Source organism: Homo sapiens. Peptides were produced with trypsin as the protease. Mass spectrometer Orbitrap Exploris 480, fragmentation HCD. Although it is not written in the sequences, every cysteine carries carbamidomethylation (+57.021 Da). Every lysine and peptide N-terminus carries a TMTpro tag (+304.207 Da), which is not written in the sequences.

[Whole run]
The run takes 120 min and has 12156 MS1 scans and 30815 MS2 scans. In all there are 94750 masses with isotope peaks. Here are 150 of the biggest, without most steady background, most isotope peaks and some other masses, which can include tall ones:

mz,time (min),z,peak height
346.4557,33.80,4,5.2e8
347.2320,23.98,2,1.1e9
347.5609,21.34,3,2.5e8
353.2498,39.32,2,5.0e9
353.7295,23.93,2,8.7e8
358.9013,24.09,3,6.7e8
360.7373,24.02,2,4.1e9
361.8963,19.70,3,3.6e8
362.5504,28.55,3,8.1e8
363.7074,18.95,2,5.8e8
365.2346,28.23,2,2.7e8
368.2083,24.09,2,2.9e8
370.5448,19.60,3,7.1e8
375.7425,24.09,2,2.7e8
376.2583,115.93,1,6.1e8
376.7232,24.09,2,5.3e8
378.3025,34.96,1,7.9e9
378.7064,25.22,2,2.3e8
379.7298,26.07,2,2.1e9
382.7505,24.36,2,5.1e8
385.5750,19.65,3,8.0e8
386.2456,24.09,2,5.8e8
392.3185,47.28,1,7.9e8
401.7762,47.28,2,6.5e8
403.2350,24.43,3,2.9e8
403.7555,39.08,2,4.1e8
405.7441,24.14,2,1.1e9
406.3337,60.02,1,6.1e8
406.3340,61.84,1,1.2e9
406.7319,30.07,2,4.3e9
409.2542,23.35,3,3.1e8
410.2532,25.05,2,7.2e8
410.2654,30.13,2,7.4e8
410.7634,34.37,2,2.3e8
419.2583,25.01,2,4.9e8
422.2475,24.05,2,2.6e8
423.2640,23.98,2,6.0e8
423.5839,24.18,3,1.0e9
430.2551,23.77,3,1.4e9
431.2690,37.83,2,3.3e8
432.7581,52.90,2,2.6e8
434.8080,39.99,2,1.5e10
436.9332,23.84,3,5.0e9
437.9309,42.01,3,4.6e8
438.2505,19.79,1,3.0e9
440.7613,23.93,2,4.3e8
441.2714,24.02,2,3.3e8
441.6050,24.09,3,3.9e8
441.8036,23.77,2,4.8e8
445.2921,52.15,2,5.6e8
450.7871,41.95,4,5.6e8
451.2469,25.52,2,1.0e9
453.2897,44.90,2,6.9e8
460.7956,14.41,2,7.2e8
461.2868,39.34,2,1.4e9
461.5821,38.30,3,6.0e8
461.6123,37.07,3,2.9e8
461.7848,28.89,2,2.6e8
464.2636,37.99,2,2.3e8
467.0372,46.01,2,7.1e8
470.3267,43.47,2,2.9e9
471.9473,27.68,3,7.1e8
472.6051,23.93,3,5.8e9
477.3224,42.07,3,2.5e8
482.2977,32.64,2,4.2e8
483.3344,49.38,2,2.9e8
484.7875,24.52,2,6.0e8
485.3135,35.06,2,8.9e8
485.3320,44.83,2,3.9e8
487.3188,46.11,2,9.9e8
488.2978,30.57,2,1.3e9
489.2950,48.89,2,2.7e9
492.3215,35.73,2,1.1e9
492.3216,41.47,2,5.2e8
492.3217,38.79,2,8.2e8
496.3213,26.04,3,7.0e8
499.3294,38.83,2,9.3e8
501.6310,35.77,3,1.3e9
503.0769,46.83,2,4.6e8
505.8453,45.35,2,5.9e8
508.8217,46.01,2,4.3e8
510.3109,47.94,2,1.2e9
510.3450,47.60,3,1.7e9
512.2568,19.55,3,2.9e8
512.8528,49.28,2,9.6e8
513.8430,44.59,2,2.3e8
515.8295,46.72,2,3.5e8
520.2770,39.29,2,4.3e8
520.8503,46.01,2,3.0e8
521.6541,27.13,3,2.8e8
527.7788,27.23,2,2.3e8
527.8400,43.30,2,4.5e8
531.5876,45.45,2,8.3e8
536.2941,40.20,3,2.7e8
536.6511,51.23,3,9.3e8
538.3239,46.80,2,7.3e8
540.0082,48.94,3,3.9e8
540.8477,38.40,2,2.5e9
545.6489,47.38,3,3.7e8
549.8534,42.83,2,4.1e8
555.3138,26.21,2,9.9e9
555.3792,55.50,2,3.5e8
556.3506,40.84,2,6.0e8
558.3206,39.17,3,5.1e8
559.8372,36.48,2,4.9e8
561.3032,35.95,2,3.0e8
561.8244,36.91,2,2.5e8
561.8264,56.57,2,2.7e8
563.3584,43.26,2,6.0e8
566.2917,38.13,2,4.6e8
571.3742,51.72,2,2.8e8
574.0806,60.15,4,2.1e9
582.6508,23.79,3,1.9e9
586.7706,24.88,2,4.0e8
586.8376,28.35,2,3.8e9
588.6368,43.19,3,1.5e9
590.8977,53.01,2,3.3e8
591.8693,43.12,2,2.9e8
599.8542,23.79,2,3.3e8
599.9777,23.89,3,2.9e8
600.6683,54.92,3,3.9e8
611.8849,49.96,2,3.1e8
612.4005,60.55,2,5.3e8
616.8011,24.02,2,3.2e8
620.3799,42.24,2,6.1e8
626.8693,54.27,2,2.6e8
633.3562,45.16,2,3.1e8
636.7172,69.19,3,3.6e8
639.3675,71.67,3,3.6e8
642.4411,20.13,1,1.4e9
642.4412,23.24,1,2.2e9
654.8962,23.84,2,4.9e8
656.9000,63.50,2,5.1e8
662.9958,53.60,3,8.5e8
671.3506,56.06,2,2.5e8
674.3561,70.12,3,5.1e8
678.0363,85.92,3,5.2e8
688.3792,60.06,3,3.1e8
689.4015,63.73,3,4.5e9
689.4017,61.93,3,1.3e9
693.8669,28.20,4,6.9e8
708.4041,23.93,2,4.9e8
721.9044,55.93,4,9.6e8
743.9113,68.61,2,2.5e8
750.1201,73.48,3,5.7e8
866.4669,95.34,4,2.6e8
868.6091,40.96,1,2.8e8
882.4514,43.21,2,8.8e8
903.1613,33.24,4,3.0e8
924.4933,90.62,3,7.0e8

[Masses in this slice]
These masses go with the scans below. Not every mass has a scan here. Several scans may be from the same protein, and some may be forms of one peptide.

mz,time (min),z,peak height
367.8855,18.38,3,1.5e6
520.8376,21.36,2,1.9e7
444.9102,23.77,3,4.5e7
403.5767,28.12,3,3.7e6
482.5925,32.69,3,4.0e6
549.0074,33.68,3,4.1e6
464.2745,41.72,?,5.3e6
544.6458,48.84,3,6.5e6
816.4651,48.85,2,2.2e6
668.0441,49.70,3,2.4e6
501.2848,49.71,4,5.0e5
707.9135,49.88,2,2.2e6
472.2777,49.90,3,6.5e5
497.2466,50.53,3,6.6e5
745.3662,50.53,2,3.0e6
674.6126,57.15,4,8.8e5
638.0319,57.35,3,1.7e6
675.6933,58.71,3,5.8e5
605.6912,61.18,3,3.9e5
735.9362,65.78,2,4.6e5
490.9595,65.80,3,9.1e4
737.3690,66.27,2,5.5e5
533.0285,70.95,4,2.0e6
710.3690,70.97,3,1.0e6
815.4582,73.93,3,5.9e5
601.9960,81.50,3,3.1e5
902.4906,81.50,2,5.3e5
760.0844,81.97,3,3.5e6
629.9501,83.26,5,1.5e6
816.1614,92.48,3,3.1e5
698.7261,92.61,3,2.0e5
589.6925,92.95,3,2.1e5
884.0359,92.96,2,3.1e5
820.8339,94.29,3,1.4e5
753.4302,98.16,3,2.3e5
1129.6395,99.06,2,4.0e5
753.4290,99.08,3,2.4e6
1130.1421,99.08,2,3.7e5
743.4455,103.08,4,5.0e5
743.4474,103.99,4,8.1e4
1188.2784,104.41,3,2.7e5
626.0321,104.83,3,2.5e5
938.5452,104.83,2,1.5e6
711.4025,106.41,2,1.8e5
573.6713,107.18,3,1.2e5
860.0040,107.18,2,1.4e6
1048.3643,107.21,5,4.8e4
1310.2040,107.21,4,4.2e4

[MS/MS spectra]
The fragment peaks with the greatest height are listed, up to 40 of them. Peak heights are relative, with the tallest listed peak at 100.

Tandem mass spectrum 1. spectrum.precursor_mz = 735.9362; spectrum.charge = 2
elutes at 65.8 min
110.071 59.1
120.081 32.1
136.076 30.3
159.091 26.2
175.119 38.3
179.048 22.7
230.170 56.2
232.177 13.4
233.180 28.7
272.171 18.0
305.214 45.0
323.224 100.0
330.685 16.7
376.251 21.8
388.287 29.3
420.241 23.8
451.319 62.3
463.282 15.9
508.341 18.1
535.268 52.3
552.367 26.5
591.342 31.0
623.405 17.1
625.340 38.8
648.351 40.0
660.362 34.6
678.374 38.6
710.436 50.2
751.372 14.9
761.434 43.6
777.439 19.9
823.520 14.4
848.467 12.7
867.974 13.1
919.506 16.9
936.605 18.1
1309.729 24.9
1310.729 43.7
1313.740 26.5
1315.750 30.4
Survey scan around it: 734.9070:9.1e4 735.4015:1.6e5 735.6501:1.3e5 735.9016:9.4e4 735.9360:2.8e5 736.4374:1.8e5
Peptide candidates: {"N[Deamidated]DLISATK": 0.99}
Source protein: Inter-alpha-trypsin inhibitor heavy chain H2 (ITIH2, P19823) (or a close relative)
Peak assignments:
| m/z | ion |
|---|---|
| 451.32 | y_1 |
| 552.37 | y_2 |
| 623.41 | y_3 |
| 710.44 | y_4 |
| 823.52 | y_5 |
| 936.61 | y_6 |
| 420.24 | b_1 |
| 535.27 | b_2 |
| 648.35 | b_3 |
| 761.43 | b_4 |
| 848.47 | b_5 |
| 919.51 | b_6 |
| 305.21 | whole tag |

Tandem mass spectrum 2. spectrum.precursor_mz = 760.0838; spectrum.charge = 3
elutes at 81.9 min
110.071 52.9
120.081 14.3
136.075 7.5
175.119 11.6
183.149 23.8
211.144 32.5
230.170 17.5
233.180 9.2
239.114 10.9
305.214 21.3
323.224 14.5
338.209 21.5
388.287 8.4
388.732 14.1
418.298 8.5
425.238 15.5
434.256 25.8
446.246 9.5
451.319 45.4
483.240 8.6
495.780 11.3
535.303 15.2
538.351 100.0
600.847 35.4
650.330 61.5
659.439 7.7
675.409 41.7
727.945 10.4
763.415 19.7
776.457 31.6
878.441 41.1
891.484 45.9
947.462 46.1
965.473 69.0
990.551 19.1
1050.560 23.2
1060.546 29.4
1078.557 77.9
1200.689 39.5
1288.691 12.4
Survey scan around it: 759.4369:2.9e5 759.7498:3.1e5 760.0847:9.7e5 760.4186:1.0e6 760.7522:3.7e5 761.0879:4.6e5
Peptide candidates: {"ETN[Deamidated]LDSLPLVDTHSK": 0.99}
Source protein: Vimentin (VIM, P08670)
Peak assignments:
| m/z | ion |
|---|---|
| 451.32 | y_1 |
| 538.35 | y_2 |
| 675.41 | y_3 |
| 338.21 | y_3^2 |
| 776.46 | y_4 |
| 388.73 | y_4^2 |
| 891.48 | y_5 |
| 446.25 | y_5^2 |
| 990.55 | y_6 |
| 495.78 | y_6^2 |
| 1200.69 | y_8 |
| 600.85 | y_8^2 |
| 434.26 | b_1 |
| 535.30 | b_2 |
| 650.33 | b_3 |
| 763.42 | b_4 |
| 878.44 | b_5 |
| 965.47 | b_6 |
| 1078.56 | b_7 |
| 1288.69 | b_9 |
| 947.46 | b_6-H2O |
| 1060.55 | b_7-H2O |
| 1050.56 | a_7 |
| 183.15 | internal-LP-CO |
| 211.14 | internal-LP |
| 239.11 | internal-TH |
| 425.24 | internal-PLVD |
| 110.07 | H immonium |
| 305.21 | whole tag |

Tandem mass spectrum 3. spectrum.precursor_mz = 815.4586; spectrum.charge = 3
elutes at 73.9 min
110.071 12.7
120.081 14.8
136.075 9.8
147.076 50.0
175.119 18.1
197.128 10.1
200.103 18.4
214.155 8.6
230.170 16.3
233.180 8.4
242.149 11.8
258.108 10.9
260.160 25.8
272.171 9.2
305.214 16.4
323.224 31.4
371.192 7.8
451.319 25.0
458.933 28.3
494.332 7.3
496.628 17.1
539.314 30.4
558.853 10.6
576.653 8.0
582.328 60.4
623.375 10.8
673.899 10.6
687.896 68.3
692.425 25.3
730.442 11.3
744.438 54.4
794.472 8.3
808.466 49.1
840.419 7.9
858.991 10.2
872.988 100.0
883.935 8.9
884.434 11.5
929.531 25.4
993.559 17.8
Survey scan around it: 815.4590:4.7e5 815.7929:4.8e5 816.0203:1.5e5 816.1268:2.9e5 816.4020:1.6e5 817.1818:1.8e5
Peptide candidates: {"KLHEEEIQELQAQIQ": 0.99}
Source protein: Vimentin (VIM, P08670)
Peak assignments:
| m/z | ion |
|---|---|
| 147.08 | y_1 |
| 260.16 | y_2 |
| 494.33 | b_3^2 |
| 558.85 | b_4^2 |
| 623.38 | b_5^2 |
| 687.90 | b_6^2 |
| 744.44 | b_7^2 |
| 808.47 | b_8^2 |
| 872.99 | b_9^2 |
| 929.53 | b_10^2 |
| 993.56 | b_11^2 |
| 242.15 | y_2-H2O |
| 371.19 | y_3-NH3 |
| 200.10 | internal-QA |
| 258.11 | internal-QE |
| 110.07 | H immonium |
| 305.21 | whole tag |

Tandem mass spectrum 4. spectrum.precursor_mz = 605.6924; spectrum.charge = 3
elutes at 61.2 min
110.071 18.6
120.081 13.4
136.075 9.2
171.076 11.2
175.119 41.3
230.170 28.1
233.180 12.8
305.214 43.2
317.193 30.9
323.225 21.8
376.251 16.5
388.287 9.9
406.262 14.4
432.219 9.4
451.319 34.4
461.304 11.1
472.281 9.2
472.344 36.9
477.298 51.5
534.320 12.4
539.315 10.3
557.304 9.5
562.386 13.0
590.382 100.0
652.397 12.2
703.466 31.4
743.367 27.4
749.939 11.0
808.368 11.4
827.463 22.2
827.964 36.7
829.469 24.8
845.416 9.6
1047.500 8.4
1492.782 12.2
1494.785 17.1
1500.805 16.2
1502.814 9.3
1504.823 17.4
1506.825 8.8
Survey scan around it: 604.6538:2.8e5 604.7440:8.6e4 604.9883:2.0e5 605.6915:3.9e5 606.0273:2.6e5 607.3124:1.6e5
Peptide candidates: {"AYLLGKEDAAR": 0.99}
Source protein: Sequestosome-1 (SQSTM1, Q13501)
Peak assignments:
| m/z | ion |
|---|---|
| 175.12 | y_1 |
| 317.19 | y_3 |
| 432.22 | y_4 |
| 376.25 | b_1 |
| 539.32 | b_2 |
| 652.40 | b_3 |
| 749.94 | b_8^2 |
| 136.08 | Y immonium |
| 305.21 | whole tag |

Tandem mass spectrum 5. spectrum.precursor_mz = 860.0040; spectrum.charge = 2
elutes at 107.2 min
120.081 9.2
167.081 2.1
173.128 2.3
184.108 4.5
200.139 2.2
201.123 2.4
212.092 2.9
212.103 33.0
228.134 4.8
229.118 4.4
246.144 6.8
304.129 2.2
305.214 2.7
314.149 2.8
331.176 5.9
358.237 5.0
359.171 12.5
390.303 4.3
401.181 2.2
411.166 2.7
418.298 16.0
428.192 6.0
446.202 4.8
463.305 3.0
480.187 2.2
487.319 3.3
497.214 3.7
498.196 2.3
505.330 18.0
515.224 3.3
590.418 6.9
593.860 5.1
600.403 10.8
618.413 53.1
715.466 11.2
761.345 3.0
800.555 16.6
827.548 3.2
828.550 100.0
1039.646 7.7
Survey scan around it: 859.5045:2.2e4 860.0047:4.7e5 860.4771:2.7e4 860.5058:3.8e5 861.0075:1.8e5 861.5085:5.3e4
Peptide candidates: {"ISLPLPNFSSLNL": 0.99}
Source protein: Vimentin (VIM, P08670)
Peak assignments:
| m/z | ion |
|---|---|
| 246.14 | y_2 |
| 418.30 | b_1 |
| 505.33 | b_2 |
| 618.41 | b_3 |
| 715.47 | b_4 |
| 828.55 | b_5 |
| 1039.65 | b_7 |
| 228.13 | y_2-H2O |
| 229.12 | y_2-NH3 |
| 487.32 | b_2-H2O |
| 600.40 | b_3-H2O |
| 390.30 | a_1 |
| 590.42 | a_3 |
| 800.56 | a_5 |
| 173.13 | internal-SL-CO |
| 184.11 | internal-PN-CO |
| 201.12 | internal-SL |
| 212.10 | internal-PN |
| 359.17 | internal-PNF |
| 446.20 | internal-PNFS |
| 120.08 | F immonium |
| 305.21 | whole tag |

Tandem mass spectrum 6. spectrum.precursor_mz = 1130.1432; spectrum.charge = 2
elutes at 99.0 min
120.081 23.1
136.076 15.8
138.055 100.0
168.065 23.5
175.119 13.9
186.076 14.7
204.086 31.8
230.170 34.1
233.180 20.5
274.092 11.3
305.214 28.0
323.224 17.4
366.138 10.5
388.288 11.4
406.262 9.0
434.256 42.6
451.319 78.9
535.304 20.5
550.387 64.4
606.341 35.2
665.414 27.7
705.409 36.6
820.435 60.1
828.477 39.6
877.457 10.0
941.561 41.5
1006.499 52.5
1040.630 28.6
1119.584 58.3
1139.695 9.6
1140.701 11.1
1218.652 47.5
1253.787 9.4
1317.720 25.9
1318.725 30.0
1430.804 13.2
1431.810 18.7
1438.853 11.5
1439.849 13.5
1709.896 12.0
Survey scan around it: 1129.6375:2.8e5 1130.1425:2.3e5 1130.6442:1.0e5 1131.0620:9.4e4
Peptide candidates: {"ETAVDGELVVLYDVK selected as M+1": 0.99}
Source protein: Inter-alpha-trypsin inhibitor heavy chain H2 (ITIH2, P19823)
Peak assignments:
| m/z | ion |
|---|---|
| 451.32 | y_1 |
| 550.39 | y_2 |
| 665.41 | y_3 |
| 828.48 | y_4 |
| 941.56 | y_5 |
| 1040.63 | y_6 |
| 1139.70 | y_7 |
| 1438.85 | y_10 |
| 434.26 | b_1 |
| 535.30 | b_2 |
| 606.34 | b_3 |
| 705.41 | b_4 |
| 820.44 | b_5 |
| 877.46 | b_6 |
| 1006.50 | b_7 |
| 1119.58 | b_8 |
| 1218.65 | b_9 |
| 1317.72 | b_10 |
| 1430.80 | b_11 |
| 406.26 | a_1 |
| 136.08 | Y immonium |
| 305.21 | whole tag |
| 1140.70 | y_7 13C |
| 1318.73 | b_10 13C |
| 1431.81 | b_11 13C |
| 1439.85 | y_10 13C |

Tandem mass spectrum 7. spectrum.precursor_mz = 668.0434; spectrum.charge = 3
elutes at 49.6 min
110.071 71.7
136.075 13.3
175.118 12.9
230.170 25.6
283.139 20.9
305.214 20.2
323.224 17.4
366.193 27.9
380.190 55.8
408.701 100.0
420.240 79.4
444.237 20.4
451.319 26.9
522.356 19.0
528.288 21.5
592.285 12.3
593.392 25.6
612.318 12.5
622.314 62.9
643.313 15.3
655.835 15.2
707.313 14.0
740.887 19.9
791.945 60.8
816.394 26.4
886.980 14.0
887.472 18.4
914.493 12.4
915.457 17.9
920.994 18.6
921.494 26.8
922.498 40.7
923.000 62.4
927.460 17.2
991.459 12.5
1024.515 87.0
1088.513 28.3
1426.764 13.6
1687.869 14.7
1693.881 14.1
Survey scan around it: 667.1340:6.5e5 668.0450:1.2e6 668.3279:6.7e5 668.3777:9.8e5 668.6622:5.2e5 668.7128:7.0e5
Peptide candidates: {"DVRQQYESVAAK": 0.99}
Source protein: Vimentin (VIM, P08670)
Peak assignments:
| m/z | ion |
|---|---|
| 451.32 | y_1 |
| 522.36 | y_2 |
| 593.39 | y_3 |
| 791.95 | y_11^2 |
| 420.24 | b_1 |
| 612.32 | b_7^2 |
| 655.84 | b_8^2 |
| 740.89 | b_10^2 |
| 914.49 | b_5-NH3 |
| 136.08 | Y immonium |
| 305.21 | whole tag |

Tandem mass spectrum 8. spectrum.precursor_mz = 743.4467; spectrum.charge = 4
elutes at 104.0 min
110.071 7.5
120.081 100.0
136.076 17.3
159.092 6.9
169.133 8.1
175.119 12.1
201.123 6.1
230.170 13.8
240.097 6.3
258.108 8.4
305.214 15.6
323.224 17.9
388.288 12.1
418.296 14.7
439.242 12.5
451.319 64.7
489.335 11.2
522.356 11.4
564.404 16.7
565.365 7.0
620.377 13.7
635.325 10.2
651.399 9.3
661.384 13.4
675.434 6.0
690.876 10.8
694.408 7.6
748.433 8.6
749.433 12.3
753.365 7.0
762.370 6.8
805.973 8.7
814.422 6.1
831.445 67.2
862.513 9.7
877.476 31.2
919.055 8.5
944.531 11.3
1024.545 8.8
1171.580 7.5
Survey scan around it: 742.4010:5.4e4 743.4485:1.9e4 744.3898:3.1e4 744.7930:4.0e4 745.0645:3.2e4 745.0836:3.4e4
Peptide candidates: {"FLEQQN[Deamidated]KILLAELEQLK": 0.55, "FLEQQ[Deamidated]NKILLAELEQLK": 0.25, "FLEQ[Deamidated]QNKILLAELEQLK": 0.15}
These differ only in where the modification sits.
Source protein: Vimentin (VIM, P08670)
Peak assignments under the best match:
| m/z | ion |
|---|---|
| 451.32 | y_1 |
| 564.40 | y_2 |
| 565.37 | b_2 |
| 694.41 | b_3 |
| 749.43 | b_7^2 |
| 805.97 | b_8^2 |
| 862.51 | b_9^2 |
| 919.06 | b_10^2 |
| 675.43 | y_3-NH3 |
| 120.08 | F immonium |
| 305.21 | whole tag |

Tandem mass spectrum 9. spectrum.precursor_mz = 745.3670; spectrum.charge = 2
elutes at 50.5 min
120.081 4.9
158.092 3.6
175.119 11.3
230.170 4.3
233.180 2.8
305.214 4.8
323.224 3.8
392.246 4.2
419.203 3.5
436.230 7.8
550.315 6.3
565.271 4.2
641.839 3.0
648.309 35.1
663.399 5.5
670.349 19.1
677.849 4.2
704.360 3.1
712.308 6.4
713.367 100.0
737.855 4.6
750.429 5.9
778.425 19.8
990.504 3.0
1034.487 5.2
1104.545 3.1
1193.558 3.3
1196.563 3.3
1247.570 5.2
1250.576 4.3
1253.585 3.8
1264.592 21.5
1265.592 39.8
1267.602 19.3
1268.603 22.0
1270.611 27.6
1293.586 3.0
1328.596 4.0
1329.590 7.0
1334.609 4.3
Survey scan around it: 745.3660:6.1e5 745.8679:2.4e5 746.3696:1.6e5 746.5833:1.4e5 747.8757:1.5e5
Peptide candidates: {"SSALDM[Oxidation]ENFR": 0.99}
Source protein: Inter-alpha-trypsin inhibitor heavy chain H2 (ITIH2, P19823)
Peak assignments:
| m/z | ion |
|---|---|
| 175.12 | y_1 |
| 436.23 | y_3 |
| 565.27 | y_4 |
| 712.31 | y_5 |
| 392.25 | b_1 |
| 550.32 | b_3 |
| 663.40 | b_4 |
| 778.43 | b_5 |
| 158.09 | y_1-NH3 |
| 419.20 | y_3-NH3 |
| 648.31 | y_5-CH4SO |
| 1034.49 | y_9-CH4SO |
| 990.50 | b_7-CH4SO |
| 1104.55 | b_8-CH4SO |
| 750.43 | a_5 |
| 713.37 | p-CH4SO^2 |
| 120.08 | F immonium |
| 305.21 | whole tag |

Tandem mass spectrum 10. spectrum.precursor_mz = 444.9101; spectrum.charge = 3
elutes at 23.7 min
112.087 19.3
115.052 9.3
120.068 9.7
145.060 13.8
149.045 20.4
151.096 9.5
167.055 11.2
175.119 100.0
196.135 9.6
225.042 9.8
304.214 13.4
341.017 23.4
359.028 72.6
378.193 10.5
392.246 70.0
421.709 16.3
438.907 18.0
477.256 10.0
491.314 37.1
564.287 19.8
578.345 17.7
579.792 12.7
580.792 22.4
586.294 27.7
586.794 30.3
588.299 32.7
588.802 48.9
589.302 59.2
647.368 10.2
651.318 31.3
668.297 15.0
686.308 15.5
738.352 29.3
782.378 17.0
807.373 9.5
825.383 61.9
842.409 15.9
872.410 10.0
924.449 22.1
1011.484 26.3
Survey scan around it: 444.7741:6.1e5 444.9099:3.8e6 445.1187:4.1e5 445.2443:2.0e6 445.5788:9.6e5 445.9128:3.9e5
Peptide candidates: {"SVSSSSYRR": 0.99}
Source protein: Vimentin (VIM, P08670)
Peak assignments:
| m/z | ion |
|---|---|
| 175.12 | y_1 |
| 378.19 | y_6^2 |
| 842.41 | y_7 |
| 421.71 | y_7^2 |
| 392.25 | b_1 |
| 491.31 | b_2 |
| 578.35 | b_3 |
| 477.26 | y_3-NH3 |
| 564.29 | y_4-NH3 |
| 651.32 | y_5-NH3 |
| 738.35 | y_6-NH3 |
| 825.38 | y_7-NH3 |
| 924.45 | y_8-NH3 |
| 647.37 | b_4-H2O |
| 438.91 | p-H2O^3 |
| 112.09 | R-NH3 immonium |

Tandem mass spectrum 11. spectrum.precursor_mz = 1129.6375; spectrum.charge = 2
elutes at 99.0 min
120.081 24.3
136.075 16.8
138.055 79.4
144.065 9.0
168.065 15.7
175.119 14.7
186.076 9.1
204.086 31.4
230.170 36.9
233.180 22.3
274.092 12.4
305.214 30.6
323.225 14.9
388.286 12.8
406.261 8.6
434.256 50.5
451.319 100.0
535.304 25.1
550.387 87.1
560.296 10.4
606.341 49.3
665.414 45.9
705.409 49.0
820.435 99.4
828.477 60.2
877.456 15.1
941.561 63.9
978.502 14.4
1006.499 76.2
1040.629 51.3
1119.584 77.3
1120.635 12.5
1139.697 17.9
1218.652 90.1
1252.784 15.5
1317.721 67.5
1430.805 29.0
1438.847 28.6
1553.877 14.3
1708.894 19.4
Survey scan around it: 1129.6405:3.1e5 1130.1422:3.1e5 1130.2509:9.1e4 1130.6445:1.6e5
Peptide candidates: {"ETAVDGELVVLYDVK": 0.99}
Source protein: Inter-alpha-trypsin inhibitor heavy chain H2 (ITIH2, P19823)
Peak assignments:
| m/z | ion |
|---|---|
| 451.32 | y_1 |
| 550.39 | y_2 |
| 665.41 | y_3 |
| 828.48 | y_4 |
| 941.56 | y_5 |
| 1040.63 | y_6 |
| 1139.70 | y_7 |
| 1252.78 | y_8 |
| 1438.85 | y_10 |
| 1553.88 | y_11 |
| 434.26 | b_1 |
| 535.30 | b_2 |
| 606.34 | b_3 |
| 705.41 | b_4 |
| 820.44 | b_5 |
| 877.46 | b_6 |
| 1006.50 | b_7 |
| 1119.58 | b_8 |
| 1218.65 | b_9 |
| 1317.72 | b_10 |
| 1430.81 | b_11 |
| 1708.89 | b_13 |
| 406.26 | a_1 |
| 978.50 | a_7 |
| 1120.64 | p-H2O^2 |
| 136.08 | Y immonium |
| 305.21 | whole tag |

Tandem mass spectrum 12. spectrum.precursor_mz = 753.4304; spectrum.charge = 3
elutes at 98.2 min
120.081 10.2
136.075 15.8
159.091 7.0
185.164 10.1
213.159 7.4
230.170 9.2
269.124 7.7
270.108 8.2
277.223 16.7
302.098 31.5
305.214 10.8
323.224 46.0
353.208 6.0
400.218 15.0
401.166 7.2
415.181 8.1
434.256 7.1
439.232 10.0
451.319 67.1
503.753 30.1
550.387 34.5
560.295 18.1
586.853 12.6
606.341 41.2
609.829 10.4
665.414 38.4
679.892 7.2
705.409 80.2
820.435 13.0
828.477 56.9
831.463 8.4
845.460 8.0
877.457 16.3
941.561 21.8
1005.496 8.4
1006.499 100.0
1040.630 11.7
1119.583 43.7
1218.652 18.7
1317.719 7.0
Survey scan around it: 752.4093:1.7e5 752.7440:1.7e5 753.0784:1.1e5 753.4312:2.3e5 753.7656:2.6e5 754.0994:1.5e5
Same neutral mass as scan 11, in a different charge state. Shared peaks include that scan's b_9, b_10, y_1, y_2, y_3, y_4, y_5 and y_6.
Peptide candidates: {"ETAVDGELVVLYDVK": 0.99}
Source protein: Inter-alpha-trypsin inhibitor heavy chain H2 (ITIH2, P19823)
Peak assignments:
| m/z | ion |
|---|---|
| 451.32 | y_1 |
| 550.39 | y_2 |
| 665.41 | y_3 |
| 828.48 | y_4 |
| 941.56 | y_5 |
| 1040.63 | y_6 |
| 434.26 | b_1 |
| 606.34 | b_3 |
| 705.41 | b_4 |
| 820.44 | b_5 |
| 877.46 | b_6 |
| 1006.50 | b_7 |
| 1119.58 | b_8 |
| 1218.65 | b_9 |
| 1317.72 | b_10 |
| 185.16 | internal-LV-CO |
| 213.16 | internal-LV |
| 302.10 | internal-DGE |
| 401.17 | internal-VDGE |
| 415.18 | internal-DGEL |
| 136.08 | Y immonium |
| 305.21 | whole tag |

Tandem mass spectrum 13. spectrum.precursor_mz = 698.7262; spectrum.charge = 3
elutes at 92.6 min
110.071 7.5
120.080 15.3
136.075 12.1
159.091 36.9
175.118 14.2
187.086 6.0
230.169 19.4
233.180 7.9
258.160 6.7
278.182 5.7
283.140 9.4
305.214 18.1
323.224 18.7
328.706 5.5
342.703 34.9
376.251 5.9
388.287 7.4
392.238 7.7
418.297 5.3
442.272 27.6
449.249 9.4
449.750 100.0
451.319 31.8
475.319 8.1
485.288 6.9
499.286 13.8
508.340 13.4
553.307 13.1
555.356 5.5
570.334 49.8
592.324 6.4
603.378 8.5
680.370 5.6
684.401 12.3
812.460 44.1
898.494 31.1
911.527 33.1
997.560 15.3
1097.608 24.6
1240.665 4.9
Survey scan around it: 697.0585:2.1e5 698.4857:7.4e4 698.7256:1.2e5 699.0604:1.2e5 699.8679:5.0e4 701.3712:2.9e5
Peptide candidates: {"HLEVDVWVIEPQGLR": 0.99}
Source protein: Inter-alpha-trypsin inhibitor heavy chain H2 (ITIH2, P19823)
Peak assignments:
| m/z | ion |
|---|---|
| 175.12 | y_1 |
| 570.33 | y_5 |
| 812.46 | y_7 |
| 911.53 | y_8 |
| 1097.61 | y_9 |
| 442.27 | b_1 |
| 555.36 | b_2 |
| 278.18 | b_2^2 |
| 684.40 | b_3 |
| 342.70 | b_3^2 |
| 392.24 | b_4^2 |
| 898.49 | b_5 |
| 449.75 | b_5^2 |
| 997.56 | b_6 |
| 499.29 | b_6^2 |
| 592.32 | b_7^2 |
| 553.31 | y_5-NH3 |
| 283.14 | internal-PQG |
| 110.07 | H immonium |
| 159.09 | W immonium |
| 305.21 | whole tag |

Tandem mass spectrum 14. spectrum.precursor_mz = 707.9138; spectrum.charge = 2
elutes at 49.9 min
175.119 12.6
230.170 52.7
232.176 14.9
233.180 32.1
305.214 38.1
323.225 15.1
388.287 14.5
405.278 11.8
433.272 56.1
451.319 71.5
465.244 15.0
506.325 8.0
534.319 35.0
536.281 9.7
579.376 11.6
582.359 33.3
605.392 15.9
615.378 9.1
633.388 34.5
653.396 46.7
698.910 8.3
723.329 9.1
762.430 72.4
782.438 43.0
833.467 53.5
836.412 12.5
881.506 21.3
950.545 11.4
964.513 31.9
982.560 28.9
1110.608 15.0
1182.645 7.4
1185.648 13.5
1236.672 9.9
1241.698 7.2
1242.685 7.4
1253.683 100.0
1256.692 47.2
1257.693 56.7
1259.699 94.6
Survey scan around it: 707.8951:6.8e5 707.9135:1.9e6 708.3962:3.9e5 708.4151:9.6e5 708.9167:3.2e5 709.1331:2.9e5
Peptide candidates: {"QTVEAMK": 0.99}
Source protein: Inter-alpha-trypsin inhibitor heavy chain H2 (ITIH2, P19823)
Peak assignments:
| m/z | ion |
|---|---|
| 451.32 | y_1 |
| 582.36 | y_2 |
| 653.40 | y_3 |
| 782.44 | y_4 |
| 881.51 | y_5 |
| 982.56 | y_6 |
| 433.27 | b_1 |
| 534.32 | b_2 |
| 633.39 | b_3 |
| 762.43 | b_4 |
| 833.47 | b_5 |
| 964.51 | b_6 |
| 615.38 | b_3-H2O |
| 405.28 | a_1 |
| 506.33 | a_2 |
| 605.39 | a_3 |
| 698.91 | p-H2O^2 |
| 305.21 | whole tag |

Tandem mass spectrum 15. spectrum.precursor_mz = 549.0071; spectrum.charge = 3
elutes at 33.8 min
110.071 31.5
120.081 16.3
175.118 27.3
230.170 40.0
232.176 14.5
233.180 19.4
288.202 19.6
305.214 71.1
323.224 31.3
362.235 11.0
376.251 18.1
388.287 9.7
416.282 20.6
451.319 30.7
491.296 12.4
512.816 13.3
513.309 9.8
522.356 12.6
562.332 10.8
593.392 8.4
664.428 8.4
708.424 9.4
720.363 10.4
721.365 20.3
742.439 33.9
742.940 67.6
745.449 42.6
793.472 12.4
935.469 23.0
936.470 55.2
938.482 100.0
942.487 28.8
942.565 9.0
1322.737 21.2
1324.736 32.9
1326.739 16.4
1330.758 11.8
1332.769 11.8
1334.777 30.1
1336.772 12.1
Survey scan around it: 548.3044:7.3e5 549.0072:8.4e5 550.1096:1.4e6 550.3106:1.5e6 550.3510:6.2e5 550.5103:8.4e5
Peptide candidates: {"KDEAAAK": 0.90}
Source protein: Solute carrier family 2, facilitated glucose transporter member 5 (SLC2A5, P22732)
Peak assignments:
| m/z | ion |
|---|---|
| 451.32 | y_1 |
| 522.36 | y_2 |
| 593.39 | y_3 |
| 664.43 | y_4 |
| 793.47 | y_5 |
| 491.30 | b_3^2 |
| 562.33 | b_5^2 |
| 305.21 | whole tag |

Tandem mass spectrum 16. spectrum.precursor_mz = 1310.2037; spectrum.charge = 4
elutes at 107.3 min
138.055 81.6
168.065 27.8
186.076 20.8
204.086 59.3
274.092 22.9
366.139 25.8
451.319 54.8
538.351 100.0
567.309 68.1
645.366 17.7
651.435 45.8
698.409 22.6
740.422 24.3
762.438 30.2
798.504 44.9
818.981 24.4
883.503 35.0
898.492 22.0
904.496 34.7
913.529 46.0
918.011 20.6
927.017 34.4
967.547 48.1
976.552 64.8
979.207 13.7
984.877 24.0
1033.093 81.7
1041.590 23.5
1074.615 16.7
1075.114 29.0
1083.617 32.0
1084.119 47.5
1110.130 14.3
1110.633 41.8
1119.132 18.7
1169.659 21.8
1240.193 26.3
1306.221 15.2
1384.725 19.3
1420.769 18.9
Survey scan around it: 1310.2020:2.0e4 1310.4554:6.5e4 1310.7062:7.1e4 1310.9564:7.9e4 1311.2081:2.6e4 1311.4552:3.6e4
Peptide candidates: {"FDPAKLDQIESVITATSANTQLVLETLAQM[Oxidation]DDLQDFLSK": 0.90}
Source protein: Inter-alpha-trypsin inhibitor heavy chain H2 (ITIH2, P19823)
Peak assignments:
| m/z | ion |
|---|---|
| 451.32 | y_1 |
| 538.35 | y_2 |
| 651.44 | y_3 |
| 798.50 | y_4 |
| 913.53 | y_5 |
| 1041.59 | y_6 |
| 1384.73 | y_9 |
| 567.31 | b_2 |
| 698.41 | b_7^2 |
| 762.44 | b_8^2 |
| 818.98 | b_9^2 |
| 883.50 | b_10^2 |
| 927.02 | b_11^2 |
| 976.55 | b_12^2 |
| 1033.09 | b_13^2 |
| 1083.62 | b_14^2 |
| 1119.13 | b_15^2 |
| 1169.66 | b_16^2 |
| 918.01 | b_11-H2O^2 |
| 967.55 | b_12-H2O^2 |
| 1074.62 | b_14-H2O^2 |
| 1075.11 | b_14-NH3^2 |
| 1110.13 | b_15-H2O^2 |
| 1110.63 | b_15-NH3^2 |
| 1084.12 | b_14^2 13C |

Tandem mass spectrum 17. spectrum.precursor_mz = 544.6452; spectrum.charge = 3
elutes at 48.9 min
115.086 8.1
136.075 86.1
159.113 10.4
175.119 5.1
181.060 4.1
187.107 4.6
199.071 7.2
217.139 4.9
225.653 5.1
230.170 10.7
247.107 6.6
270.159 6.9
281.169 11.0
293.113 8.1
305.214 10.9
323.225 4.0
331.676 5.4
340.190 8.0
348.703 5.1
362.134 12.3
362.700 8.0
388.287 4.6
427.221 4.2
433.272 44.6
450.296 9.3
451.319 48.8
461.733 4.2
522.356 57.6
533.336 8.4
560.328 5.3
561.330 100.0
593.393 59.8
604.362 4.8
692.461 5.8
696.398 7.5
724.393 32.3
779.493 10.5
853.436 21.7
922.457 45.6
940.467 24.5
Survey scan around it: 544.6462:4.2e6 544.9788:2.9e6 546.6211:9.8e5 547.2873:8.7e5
Against scan 7, this peptide measures about 370.19 Da lighter. Shared peaks include scan 7's y_1, y_2 and y_3.
Peptide candidates: {"QQYESVAAK": 0.99}
Source protein: Vimentin (VIM, P08670)
Peak assignments:
| m/z | ion |
|---|---|
| 451.32 | y_1 |
| 522.36 | y_2 |
| 593.39 | y_3 |
| 692.46 | y_4 |
| 779.49 | y_5 |
| 433.27 | b_1 |
| 561.33 | b_2 |
| 724.39 | b_3 |
| 853.44 | b_4 |
| 940.47 | b_5 |
| 922.46 | b_5-H2O |
| 533.34 | a_2 |
| 696.40 | a_3 |
| 159.11 | internal-SV-CO |
| 187.11 | internal-SV |
| 293.11 | internal-YE |
| 136.08 | Y immonium |
| 305.21 | whole tag |

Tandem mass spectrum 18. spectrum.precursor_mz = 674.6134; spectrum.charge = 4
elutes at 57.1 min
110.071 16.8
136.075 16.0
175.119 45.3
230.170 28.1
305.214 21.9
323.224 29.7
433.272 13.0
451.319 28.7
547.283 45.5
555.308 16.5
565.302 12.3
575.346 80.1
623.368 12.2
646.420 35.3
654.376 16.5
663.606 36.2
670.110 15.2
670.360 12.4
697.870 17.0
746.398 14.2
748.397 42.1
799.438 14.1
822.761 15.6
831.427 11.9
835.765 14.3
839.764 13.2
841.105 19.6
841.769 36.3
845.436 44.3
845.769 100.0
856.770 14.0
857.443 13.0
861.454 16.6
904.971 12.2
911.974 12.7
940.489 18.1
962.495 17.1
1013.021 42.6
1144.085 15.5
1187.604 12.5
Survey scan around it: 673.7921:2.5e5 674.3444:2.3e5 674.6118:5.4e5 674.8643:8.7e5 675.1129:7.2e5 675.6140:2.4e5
Peptide candidates: {"SYVTTSTRTYSLGSALRPSTSR": 0.90}
Source protein: Vimentin (VIM, P08670)
Peak assignments:
| m/z | ion |
|---|---|
| 175.12 | y_1 |
| 547.28 | y_5 |
| 697.87 | y_13^2 |
| 748.40 | y_14^2 |
| 555.31 | b_2 |
| 654.38 | b_3 |
| 861.45 | b_13^2 |
| 904.97 | b_14^2 |
| 940.49 | b_15^2 |
| 841.11 | b_21^3 |
| 799.44 | y_7-NH3 |
| 911.97 | y_17-NH3^2 |
| 962.50 | y_18-NH3^2 |
| 1013.02 | y_19-NH3^2 |
| 1144.09 | y_21-NH3^2 |
| 670.11 | p-H2O^4 |
| 670.36 | p-NH3^4 |
| 136.08 | Y immonium |
| 305.21 | whole tag |

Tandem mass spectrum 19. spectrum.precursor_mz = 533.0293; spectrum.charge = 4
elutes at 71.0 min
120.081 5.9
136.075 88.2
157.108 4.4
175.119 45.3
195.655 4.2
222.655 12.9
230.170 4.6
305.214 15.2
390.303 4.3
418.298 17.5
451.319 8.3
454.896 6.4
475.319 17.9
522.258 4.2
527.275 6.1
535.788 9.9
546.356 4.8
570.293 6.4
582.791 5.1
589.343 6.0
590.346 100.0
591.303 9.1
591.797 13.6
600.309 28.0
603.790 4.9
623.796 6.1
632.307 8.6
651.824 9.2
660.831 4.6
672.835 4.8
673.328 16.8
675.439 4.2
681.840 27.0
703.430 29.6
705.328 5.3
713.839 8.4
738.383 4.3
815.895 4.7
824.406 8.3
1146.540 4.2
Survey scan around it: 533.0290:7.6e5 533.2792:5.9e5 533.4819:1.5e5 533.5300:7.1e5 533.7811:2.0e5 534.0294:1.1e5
Peptide candidates: {"LGDLYEEEM[Oxidation]RELRR": 0.99}
Source protein: Vimentin (VIM, P08670)
Peak assignments:
| m/z | ion |
|---|---|
| 175.12 | y_1 |
| 222.66 | y_3^2 |
| 632.31 | y_9^2 |
| 713.84 | y_10^2 |
| 418.30 | b_1 |
| 475.32 | b_2 |
| 590.35 | b_3 |
| 703.43 | b_4 |
| 157.11 | y_1-H2O |
| 600.31 | y_9-CH4SO^2 |
| 623.80 | y_9-NH3^2 |
| 681.84 | y_10-CH4SO^2 |
| 705.33 | y_10-NH3^2 |
| 390.30 | a_1 |
| 675.44 | a_4 |
| 136.08 | Y immonium |
| 305.21 | whole tag |

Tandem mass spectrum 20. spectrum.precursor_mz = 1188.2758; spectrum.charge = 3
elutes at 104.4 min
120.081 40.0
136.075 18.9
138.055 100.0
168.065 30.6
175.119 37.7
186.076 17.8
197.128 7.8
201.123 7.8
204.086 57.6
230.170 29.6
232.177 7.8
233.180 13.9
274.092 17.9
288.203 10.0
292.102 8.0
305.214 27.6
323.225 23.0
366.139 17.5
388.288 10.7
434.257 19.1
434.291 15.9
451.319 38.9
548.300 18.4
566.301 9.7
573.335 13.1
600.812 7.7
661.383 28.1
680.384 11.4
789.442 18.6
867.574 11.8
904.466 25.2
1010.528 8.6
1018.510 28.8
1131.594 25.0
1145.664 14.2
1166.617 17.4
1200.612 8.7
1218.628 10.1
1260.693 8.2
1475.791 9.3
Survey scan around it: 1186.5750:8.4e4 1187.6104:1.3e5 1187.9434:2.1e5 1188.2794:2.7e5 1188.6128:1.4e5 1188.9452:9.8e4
Peptide candidates: {"ENIQDNISLFSLGM[Oxidation]GFDVDYDFLKR selected as M+2": 0.99}
Source protein: Inter-alpha-trypsin inhibitor heavy chain H2 (ITIH2, P19823)
Peak assignments:
| m/z | ion |
|---|---|
| 175.12 | y_1 |
| 867.57 | y_4 |
| 434.29 | y_4^2 |
| 1145.66 | y_6 |
| 573.34 | y_6^2 |
| 1260.69 | y_7 |
| 680.38 | y_8^2 |
| 434.26 | b_1 |
| 548.30 | b_2 |
| 661.38 | b_3 |
| 789.44 | b_4 |
| 904.47 | b_5 |
| 1018.51 | b_6 |
| 1131.59 | b_7 |
| 1218.63 | b_8 |
| 1200.61 | b_8-H2O |
| 201.12 | internal-IS |
| 120.08 | F immonium |
| 136.08 | Y immonium |
| 305.21 | whole tag |

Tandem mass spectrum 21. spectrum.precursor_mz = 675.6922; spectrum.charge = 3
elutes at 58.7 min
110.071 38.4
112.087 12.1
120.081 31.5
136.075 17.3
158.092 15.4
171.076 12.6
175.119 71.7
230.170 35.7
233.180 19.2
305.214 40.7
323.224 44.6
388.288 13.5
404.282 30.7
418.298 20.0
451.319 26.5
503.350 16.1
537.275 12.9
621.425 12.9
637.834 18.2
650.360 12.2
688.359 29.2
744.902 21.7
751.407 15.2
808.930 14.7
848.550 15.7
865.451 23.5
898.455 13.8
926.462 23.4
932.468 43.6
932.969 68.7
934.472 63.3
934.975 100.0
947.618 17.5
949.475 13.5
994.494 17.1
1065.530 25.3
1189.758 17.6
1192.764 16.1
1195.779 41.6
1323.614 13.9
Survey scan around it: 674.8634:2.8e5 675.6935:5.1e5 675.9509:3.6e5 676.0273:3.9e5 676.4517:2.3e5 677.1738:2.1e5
Peptide candidates: {"LQREEAENTLQSFR": 0.99}
Source protein: Vimentin (VIM, P08670)
Peak assignments:
| m/z | ion |
|---|---|
| 175.12 | y_1 |
| 537.28 | y_4 |
| 650.36 | y_5 |
| 751.41 | y_6 |
| 865.45 | y_7 |
| 994.49 | y_8 |
| 1065.53 | y_9 |
| 1323.61 | y_11 |
| 418.30 | b_1 |
| 637.83 | b_8^2 |
| 688.36 | b_9^2 |
| 744.90 | b_10^2 |
| 808.93 | b_11^2 |
| 158.09 | y_1-NH3 |
| 112.09 | R-NH3 immonium |
| 120.08 | F immonium |
| 305.21 | whole tag |

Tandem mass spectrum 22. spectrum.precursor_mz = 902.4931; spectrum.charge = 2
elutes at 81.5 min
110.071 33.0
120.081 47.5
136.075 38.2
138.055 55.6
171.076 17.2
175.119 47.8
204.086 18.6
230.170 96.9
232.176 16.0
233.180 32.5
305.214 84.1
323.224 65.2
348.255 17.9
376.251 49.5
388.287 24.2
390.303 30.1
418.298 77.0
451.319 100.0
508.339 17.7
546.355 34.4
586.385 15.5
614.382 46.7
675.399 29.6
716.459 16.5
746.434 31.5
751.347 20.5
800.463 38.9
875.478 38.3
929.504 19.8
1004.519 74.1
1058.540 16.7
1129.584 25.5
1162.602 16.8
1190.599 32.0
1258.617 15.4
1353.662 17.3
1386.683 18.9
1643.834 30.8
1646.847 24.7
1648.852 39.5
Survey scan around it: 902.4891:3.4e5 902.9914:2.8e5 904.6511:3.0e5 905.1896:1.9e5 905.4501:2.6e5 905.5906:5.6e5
Peptide candidates: {"LQEAEEWYK": 0.99}
Source protein: Vimentin (VIM, P08670) (or a close relative)
Peak assignments:
| m/z | ion |
|---|---|
| 451.32 | y_1 |
| 614.38 | y_2 |
| 800.46 | y_3 |
| 929.50 | y_4 |
| 1058.54 | y_5 |
| 1129.58 | y_6 |
| 1258.62 | y_7 |
| 1386.68 | y_8 |
| 418.30 | b_1 |
| 546.36 | b_2 |
| 675.40 | b_3 |
| 746.43 | b_4 |
| 875.48 | b_5 |
| 1004.52 | b_6 |
| 1190.60 | b_7 |
| 1353.66 | b_8 |
| 390.30 | a_1 |
| 1162.60 | a_7 |
| 136.08 | Y immonium |
| 305.21 | whole tag |

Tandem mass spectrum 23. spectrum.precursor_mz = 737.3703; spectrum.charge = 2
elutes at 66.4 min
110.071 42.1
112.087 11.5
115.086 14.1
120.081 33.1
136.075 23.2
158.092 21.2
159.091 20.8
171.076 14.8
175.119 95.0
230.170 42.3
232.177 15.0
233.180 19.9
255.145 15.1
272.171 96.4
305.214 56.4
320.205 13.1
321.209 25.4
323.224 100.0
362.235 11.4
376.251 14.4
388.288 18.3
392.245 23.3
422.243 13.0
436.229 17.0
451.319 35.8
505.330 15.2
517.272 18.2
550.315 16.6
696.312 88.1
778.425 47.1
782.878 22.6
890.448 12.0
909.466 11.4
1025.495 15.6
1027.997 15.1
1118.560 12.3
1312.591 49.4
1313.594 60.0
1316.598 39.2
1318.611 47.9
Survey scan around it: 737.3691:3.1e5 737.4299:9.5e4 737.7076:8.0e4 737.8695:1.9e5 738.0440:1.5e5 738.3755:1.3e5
Compared with scan 9, this peptide measures about 15.99 Da lighter. Shared peaks include scan 9's b_1, b_3, b_5, y_1 and y_3. Shifted by that mass: scan 9's y_5 to 696.31.
Peptide candidates: {"SSALDMENFR": 0.99}
Source protein: Inter-alpha-trypsin inhibitor heavy chain H2 (ITIH2, P19823)
Peak assignments:
| m/z | ion |
|---|---|
| 175.12 | y_1 |
| 436.23 | y_3 |
| 696.31 | y_5 |
| 392.25 | b_1 |
| 550.32 | b_3 |
| 778.43 | b_5 |
| 909.47 | b_6 |
| 158.09 | y_1-NH3 |
| 112.09 | R-NH3 immonium |
| 120.08 | F immonium |
| 305.21 | whole tag |

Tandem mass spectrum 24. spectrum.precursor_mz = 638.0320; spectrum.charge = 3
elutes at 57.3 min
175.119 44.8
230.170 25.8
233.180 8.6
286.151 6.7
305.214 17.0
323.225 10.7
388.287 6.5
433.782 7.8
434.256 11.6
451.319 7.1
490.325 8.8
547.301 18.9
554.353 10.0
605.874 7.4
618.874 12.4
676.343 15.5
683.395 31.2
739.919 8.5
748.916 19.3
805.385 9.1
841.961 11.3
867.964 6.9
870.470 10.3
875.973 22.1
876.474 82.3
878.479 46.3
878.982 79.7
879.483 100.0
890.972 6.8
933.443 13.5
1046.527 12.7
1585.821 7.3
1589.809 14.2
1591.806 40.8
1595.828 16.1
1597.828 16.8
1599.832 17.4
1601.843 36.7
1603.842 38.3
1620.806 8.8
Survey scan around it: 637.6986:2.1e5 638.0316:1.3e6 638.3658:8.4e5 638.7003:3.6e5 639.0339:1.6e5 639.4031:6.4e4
Peptide candidates: {"EKLQEEMLQR": 0.99}
Source protein: Vimentin (VIM, P08670)
Peak assignments:
| m/z | ion |
|---|---|
| 175.12 | y_1 |
| 547.30 | y_4 |
| 676.34 | y_5 |
| 805.39 | y_6 |
| 933.44 | y_7 |
| 1046.53 | y_8 |
| 739.92 | y_9^2 |
| 434.26 | b_1 |
| 433.78 | b_2^2 |
| 490.33 | b_3^2 |
| 554.35 | b_4^2 |
| 618.87 | b_5^2 |
| 683.40 | b_6^2 |
| 748.92 | b_7^2 |
| 286.15 | y_2-NH3 |
| 305.21 | whole tag |

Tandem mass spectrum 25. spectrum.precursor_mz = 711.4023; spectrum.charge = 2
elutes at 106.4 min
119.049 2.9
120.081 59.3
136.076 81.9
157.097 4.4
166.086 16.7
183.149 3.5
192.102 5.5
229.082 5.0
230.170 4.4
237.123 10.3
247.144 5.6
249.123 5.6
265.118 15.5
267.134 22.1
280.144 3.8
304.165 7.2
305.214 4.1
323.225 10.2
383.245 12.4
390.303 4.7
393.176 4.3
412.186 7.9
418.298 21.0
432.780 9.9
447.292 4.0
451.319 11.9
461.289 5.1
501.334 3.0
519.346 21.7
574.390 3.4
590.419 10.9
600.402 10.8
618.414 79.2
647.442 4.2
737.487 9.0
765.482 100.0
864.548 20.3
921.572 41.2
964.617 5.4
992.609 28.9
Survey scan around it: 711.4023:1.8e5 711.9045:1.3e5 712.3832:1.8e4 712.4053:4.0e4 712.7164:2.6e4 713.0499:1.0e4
Peptide candidates: {"LTVFVGAYTF": 0.99}
Source protein: EGF-containing fibulin-like extracellular matrix protein 2 (EFEMP2, O95967)
Peak assignments:
| m/z | ion |
|---|---|
| 166.09 | y_1 |
| 267.13 | y_2 |
| 418.30 | b_1 |
| 519.35 | b_2 |
| 618.41 | b_3 |
| 765.48 | b_4 |
| 864.55 | b_5 |
| 921.57 | b_6 |
| 992.61 | b_7 |
| 249.12 | y_2-H2O |
| 412.19 | y_3-H2O |
| 501.33 | b_2-H2O |
| 600.40 | b_3-H2O |
| 390.30 | a_1 |
| 590.42 | a_3 |
| 737.49 | a_4 |
| 964.62 | a_7 |
| 157.10 | internal-VG |
| 237.12 | internal-YT-CO |
| 247.14 | internal-VF |
| 265.12 | internal-YT |
| 304.17 | internal-FVG |
| 393.18 | internal-GAYT |
| 120.08 | F immonium |
| 136.08 | Y immonium |
| 305.21 | whole tag |

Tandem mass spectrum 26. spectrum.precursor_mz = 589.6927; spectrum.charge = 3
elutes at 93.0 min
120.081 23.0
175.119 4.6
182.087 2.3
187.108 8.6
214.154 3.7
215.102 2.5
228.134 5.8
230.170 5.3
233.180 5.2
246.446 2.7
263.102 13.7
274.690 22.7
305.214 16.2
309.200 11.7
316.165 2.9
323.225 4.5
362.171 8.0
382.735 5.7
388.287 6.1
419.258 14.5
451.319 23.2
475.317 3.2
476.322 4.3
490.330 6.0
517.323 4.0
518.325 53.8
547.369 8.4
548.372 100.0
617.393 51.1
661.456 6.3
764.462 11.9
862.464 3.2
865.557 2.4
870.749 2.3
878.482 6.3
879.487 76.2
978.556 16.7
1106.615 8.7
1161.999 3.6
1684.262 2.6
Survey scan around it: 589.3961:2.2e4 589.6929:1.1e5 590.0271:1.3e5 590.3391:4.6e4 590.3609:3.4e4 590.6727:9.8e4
Peptide candidates: {"NVVFDVQIPK": 0.99}
Source protein: Inter-alpha-trypsin inhibitor heavy chain H2 (ITIH2, P19823)
Peak assignments:
| m/z | ion |
|---|---|
| 451.32 | y_1 |
| 548.37 | y_2 |
| 274.69 | y_2^2 |
| 661.46 | y_3 |
| 419.26 | b_1 |
| 518.33 | b_2 |
| 617.39 | b_3 |
| 764.46 | b_4 |
| 879.49 | b_5 |
| 978.56 | b_6 |
| 1106.62 | b_7 |
| 862.46 | b_5-NH3 |
| 490.33 | a_2 |
| 187.11 | internal-DV-CO |
| 215.10 | internal-DV |
| 228.13 | internal-VQ |
| 263.10 | internal-FD |
| 362.17 | internal-VFD |
| 120.08 | F immonium |
| 305.21 | whole tag |

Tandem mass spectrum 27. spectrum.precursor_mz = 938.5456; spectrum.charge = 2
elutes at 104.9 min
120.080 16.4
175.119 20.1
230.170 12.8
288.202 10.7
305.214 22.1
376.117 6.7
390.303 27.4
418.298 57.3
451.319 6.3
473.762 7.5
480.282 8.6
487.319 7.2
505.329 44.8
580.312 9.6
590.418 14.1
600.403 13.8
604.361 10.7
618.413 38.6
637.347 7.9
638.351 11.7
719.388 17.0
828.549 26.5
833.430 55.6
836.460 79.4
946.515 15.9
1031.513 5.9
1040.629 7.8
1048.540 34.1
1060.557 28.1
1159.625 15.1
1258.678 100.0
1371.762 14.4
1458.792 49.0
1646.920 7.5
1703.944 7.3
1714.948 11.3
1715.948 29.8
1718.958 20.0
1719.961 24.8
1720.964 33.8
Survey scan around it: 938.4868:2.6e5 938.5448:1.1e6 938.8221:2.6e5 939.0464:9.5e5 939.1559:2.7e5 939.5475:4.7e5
Relative to scan 5, this peptide measures about 157.08 Da heavier. Recurring here: scan 5's b_1, b_2, b_3 and b_5.
Peptide candidates: {"ISLPLPN[Deamidated]FSSLNLR": 0.99}
Source protein: Vimentin (VIM, P08670)
Peak assignments:
| m/z | ion |
|---|---|
| 175.12 | y_1 |
| 288.20 | y_2 |
| 836.46 | y_7 |
| 1048.54 | y_9 |
| 1258.68 | y_11 |
| 1371.76 | y_12 |
| 1458.79 | y_13 |
| 418.30 | b_1 |
| 505.33 | b_2 |
| 618.41 | b_3 |
| 828.55 | b_5 |
| 1040.63 | b_7 |
| 1031.51 | y_9-NH3 |
| 487.32 | b_2-H2O |
| 600.40 | b_3-H2O |
| 390.30 | a_1 |
| 590.42 | a_3 |
| 120.08 | F immonium |
| 305.21 | whole tag |

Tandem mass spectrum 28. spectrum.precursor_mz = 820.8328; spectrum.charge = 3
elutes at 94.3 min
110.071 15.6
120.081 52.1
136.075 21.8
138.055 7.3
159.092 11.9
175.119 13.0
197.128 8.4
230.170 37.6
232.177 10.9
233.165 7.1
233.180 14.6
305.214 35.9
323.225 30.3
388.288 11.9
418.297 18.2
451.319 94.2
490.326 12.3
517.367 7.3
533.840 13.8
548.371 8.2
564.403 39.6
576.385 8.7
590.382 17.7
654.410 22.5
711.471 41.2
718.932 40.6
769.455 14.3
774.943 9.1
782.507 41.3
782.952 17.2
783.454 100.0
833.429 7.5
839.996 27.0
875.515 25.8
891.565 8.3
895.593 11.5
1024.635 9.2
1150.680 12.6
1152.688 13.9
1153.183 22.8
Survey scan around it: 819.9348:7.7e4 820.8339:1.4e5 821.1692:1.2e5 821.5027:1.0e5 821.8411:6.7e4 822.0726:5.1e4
Peptide candidates: {"KVE[Methyl]SLQEEIAFLK": 0.90}
Source protein: Vimentin (VIM, P08670)
Peak assignments:
| m/z | ion |
|---|---|
| 451.32 | y_1 |
| 564.40 | y_2 |
| 711.47 | y_3 |
| 782.51 | y_4 |
| 895.59 | y_5 |
| 1024.64 | y_6 |
| 490.33 | b_3^2 |
| 533.84 | b_4^2 |
| 590.38 | b_5^2 |
| 654.41 | b_6^2 |
| 718.93 | b_7^2 |
| 783.45 | b_8^2 |
| 840.00 | b_9^2 |
| 875.52 | b_10^2 |
| 774.94 | b_8-NH3^2 |
| 120.08 | F immonium |
| 305.21 | whole tag |

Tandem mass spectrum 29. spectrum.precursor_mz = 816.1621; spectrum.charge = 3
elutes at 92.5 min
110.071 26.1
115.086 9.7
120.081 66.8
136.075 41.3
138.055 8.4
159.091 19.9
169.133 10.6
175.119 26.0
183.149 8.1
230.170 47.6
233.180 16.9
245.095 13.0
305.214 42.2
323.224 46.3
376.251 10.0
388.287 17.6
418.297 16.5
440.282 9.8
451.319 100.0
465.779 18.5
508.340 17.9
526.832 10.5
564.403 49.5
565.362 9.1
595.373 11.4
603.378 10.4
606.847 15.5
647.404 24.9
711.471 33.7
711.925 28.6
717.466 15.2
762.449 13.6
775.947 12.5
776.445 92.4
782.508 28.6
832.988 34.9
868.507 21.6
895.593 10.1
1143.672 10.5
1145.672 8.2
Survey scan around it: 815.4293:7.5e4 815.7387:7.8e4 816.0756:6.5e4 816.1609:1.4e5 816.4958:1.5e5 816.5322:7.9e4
Relative to scan 28, the neutral mass is about 14.01 Da lighter. Shared peaks include scan 28's y_1, y_2, y_3, y_4 and y_5. Moved by the same mass, divided by the ion's charge: that scan's b_4^2 to 526.83, b_6^2 to 647.40, b_7^2 to 711.93, b_8^2 to 776.45, b_9^2 to 832.99.
Peptide candidates: {"KVESLQEEIAFLK": 0.99}
Source protein: Vimentin (VIM, P08670)
Peak assignments:
| m/z | ion |
|---|---|
| 451.32 | y_1 |
| 564.40 | y_2 |
| 711.47 | y_3 |
| 782.51 | y_4 |
| 895.59 | y_5 |
| 526.83 | b_4^2 |
| 647.40 | b_6^2 |
| 711.93 | b_7^2 |
| 776.45 | b_8^2 |
| 832.99 | b_9^2 |
| 868.51 | b_10^2 |
| 120.08 | F immonium |
| 305.21 | whole tag |

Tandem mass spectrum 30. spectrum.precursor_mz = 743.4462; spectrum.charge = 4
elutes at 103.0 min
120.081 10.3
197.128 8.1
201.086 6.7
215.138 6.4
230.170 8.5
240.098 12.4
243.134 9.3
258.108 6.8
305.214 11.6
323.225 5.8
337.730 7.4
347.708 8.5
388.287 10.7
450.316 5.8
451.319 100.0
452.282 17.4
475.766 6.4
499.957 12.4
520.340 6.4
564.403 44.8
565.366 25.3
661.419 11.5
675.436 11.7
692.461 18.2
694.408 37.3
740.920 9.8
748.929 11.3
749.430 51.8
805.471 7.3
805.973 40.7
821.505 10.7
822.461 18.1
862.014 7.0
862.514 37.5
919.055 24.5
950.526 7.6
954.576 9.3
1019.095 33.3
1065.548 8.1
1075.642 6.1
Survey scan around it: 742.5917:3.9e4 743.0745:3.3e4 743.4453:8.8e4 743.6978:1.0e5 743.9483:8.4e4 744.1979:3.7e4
Peptide candidates: {"FLEQQN[Deamidated]KILLAELEQLK": 0.98}
Source protein: Vimentin (VIM, P08670)
Peak assignments:
| m/z | ion |
|---|---|
| 451.32 | y_1 |
| 564.40 | y_2 |
| 692.46 | y_3 |
| 821.51 | y_4 |
| 452.28 | b_1 |
| 565.37 | b_2 |
| 694.41 | b_3 |
| 822.46 | b_4 |
| 950.53 | b_5 |
| 1065.55 | b_6 |
| 749.43 | b_7^2 |
| 805.97 | b_8^2 |
| 862.51 | b_9^2 |
| 919.06 | b_10^2 |
| 954.58 | b_11^2 |
| 1019.10 | b_12^2 |
| 1075.64 | b_13^2 |
| 675.44 | y_3-NH3 |
| 740.92 | b_7-NH3^2 |
| 201.09 | internal-AE |
| 215.14 | internal-LE-CO |
| 240.10 | internal-EQ-H2O |
| 243.13 | internal-LE |
| 258.11 | internal-EQ |
| 661.42 | internal-N[Deamidated]KI |
| 120.08 | F immonium |
| 305.21 | whole tag |

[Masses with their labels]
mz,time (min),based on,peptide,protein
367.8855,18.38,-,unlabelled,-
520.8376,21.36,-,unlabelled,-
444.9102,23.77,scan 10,SVSSSSYRR,VIM
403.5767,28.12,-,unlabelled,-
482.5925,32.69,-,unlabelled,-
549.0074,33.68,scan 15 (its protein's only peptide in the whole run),KDEAAAK,SLC2A5 (rests on one peptide)
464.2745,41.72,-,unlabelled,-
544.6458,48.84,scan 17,QQYESVAAK,VIM
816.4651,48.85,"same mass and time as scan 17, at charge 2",QQYESVAAK,VIM
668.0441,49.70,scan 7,DVRQQYESVAAK,VIM
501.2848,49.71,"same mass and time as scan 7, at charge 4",DVRQQYESVAAK,VIM
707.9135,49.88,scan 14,QTVEAMK,ITIH2
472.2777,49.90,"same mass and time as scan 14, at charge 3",QTVEAMK,ITIH2
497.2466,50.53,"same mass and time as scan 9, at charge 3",SSALDM[Oxidation]ENFR,ITIH2
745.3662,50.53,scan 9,SSALDM[Oxidation]ENFR,ITIH2
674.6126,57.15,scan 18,SYVTTSTRTYSLGSALRPSTSR,VIM
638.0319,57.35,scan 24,EKLQEEMLQR,VIM
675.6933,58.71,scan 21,LQREEAENTLQSFR,VIM
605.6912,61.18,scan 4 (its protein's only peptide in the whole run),AYLLGKEDAAR,SQSTM1 (rests on one peptide)
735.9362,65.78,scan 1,N[Deamidated]DLISATK,ITIH2 (or a close relative)
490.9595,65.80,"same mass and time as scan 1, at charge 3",N[Deamidated]DLISATK,ITIH2 (or a close relative)
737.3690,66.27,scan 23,SSALDMENFR,ITIH2
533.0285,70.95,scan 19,LGDLYEEEM[Oxidation]RELRR,VIM
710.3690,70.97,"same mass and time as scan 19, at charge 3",LGDLYEEEM[Oxidation]RELRR,VIM
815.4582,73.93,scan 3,KLHEEEIQELQAQIQ,VIM
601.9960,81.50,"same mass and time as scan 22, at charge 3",LQEAEEWYK,VIM (or a close relative)
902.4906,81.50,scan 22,LQEAEEWYK,VIM (or a close relative)
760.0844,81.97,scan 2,ETN[Deamidated]LDSLPLVDTHSK,VIM
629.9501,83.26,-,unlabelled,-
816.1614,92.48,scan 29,KVESLQEEIAFLK,VIM
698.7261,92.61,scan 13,HLEVDVWVIEPQGLR,ITIH2
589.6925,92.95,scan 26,NVVFDVQIPK,ITIH2
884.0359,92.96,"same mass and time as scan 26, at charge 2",NVVFDVQIPK,ITIH2
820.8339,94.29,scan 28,KVE[Methyl]SLQEEIAFLK,VIM
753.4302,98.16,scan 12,ETAVDGELVVLYDVK,ITIH2
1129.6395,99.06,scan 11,ETAVDGELVVLYDVK,ITIH2
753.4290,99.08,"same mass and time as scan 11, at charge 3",ETAVDGELVVLYDVK,ITIH2
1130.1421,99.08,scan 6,ETAVDGELVVLYDVK selected as M+1,ITIH2
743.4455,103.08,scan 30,FLEQQN[Deamidated]KILLAELEQLK,VIM
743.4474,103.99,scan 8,FLEQQN[Deamidated]KILLAELEQLK (site uncertain),VIM
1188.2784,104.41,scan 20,ENIQDNISLFSLGM[Oxidation]GFDVDYDFLKR selected as M+2,ITIH2
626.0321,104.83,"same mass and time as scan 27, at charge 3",ISLPLPN[Deamidated]FSSLNLR,VIM
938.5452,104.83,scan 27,ISLPLPN[Deamidated]FSSLNLR,VIM
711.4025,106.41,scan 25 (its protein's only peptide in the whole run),LTVFVGAYTF,EFEMP2 (rests on one peptide)
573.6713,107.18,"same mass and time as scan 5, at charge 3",ISLPLPNFSSLNL,VIM
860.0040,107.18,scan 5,ISLPLPNFSSLNL,VIM
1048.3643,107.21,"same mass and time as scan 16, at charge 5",FDPAKLDQIESVITATSANTQLVLETLAQM[Oxidation]DDLQDFLSK,ITIH2
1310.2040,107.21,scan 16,FDPAKLDQIESVITATSANTQLVLETLAQM[Oxidation]DDLQDFLSK,ITIH2

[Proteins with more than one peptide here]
- Scans 1, 6, 9, 11, 12, 13, 14, 16, 20, 23 and 26: 8 peptides of Inter-alpha-trypsin inhibitor heavy chain H2 (ITIH2, P19823). These scans cover residues 103-112, 157-166, 208-222, 266-280, 328-334, 360-367, 440-464 and 533-571 of its 946 residues. 1 of the peptides could also come from a close relative.
- Scans 2, 3, 5, 7, 8, 10, 17, 18, 19, 21, 22, 24, 27, 28, 29 and 30: 14 peptides of Vimentin (VIM, P08670). These scans cover residues 5-13, 29-50, 123-139, 146-159, 187-207, 223-250, 271-282, 284-292 and 411-439 of its 466 residues. 1 of the peptides could also come from a close relative.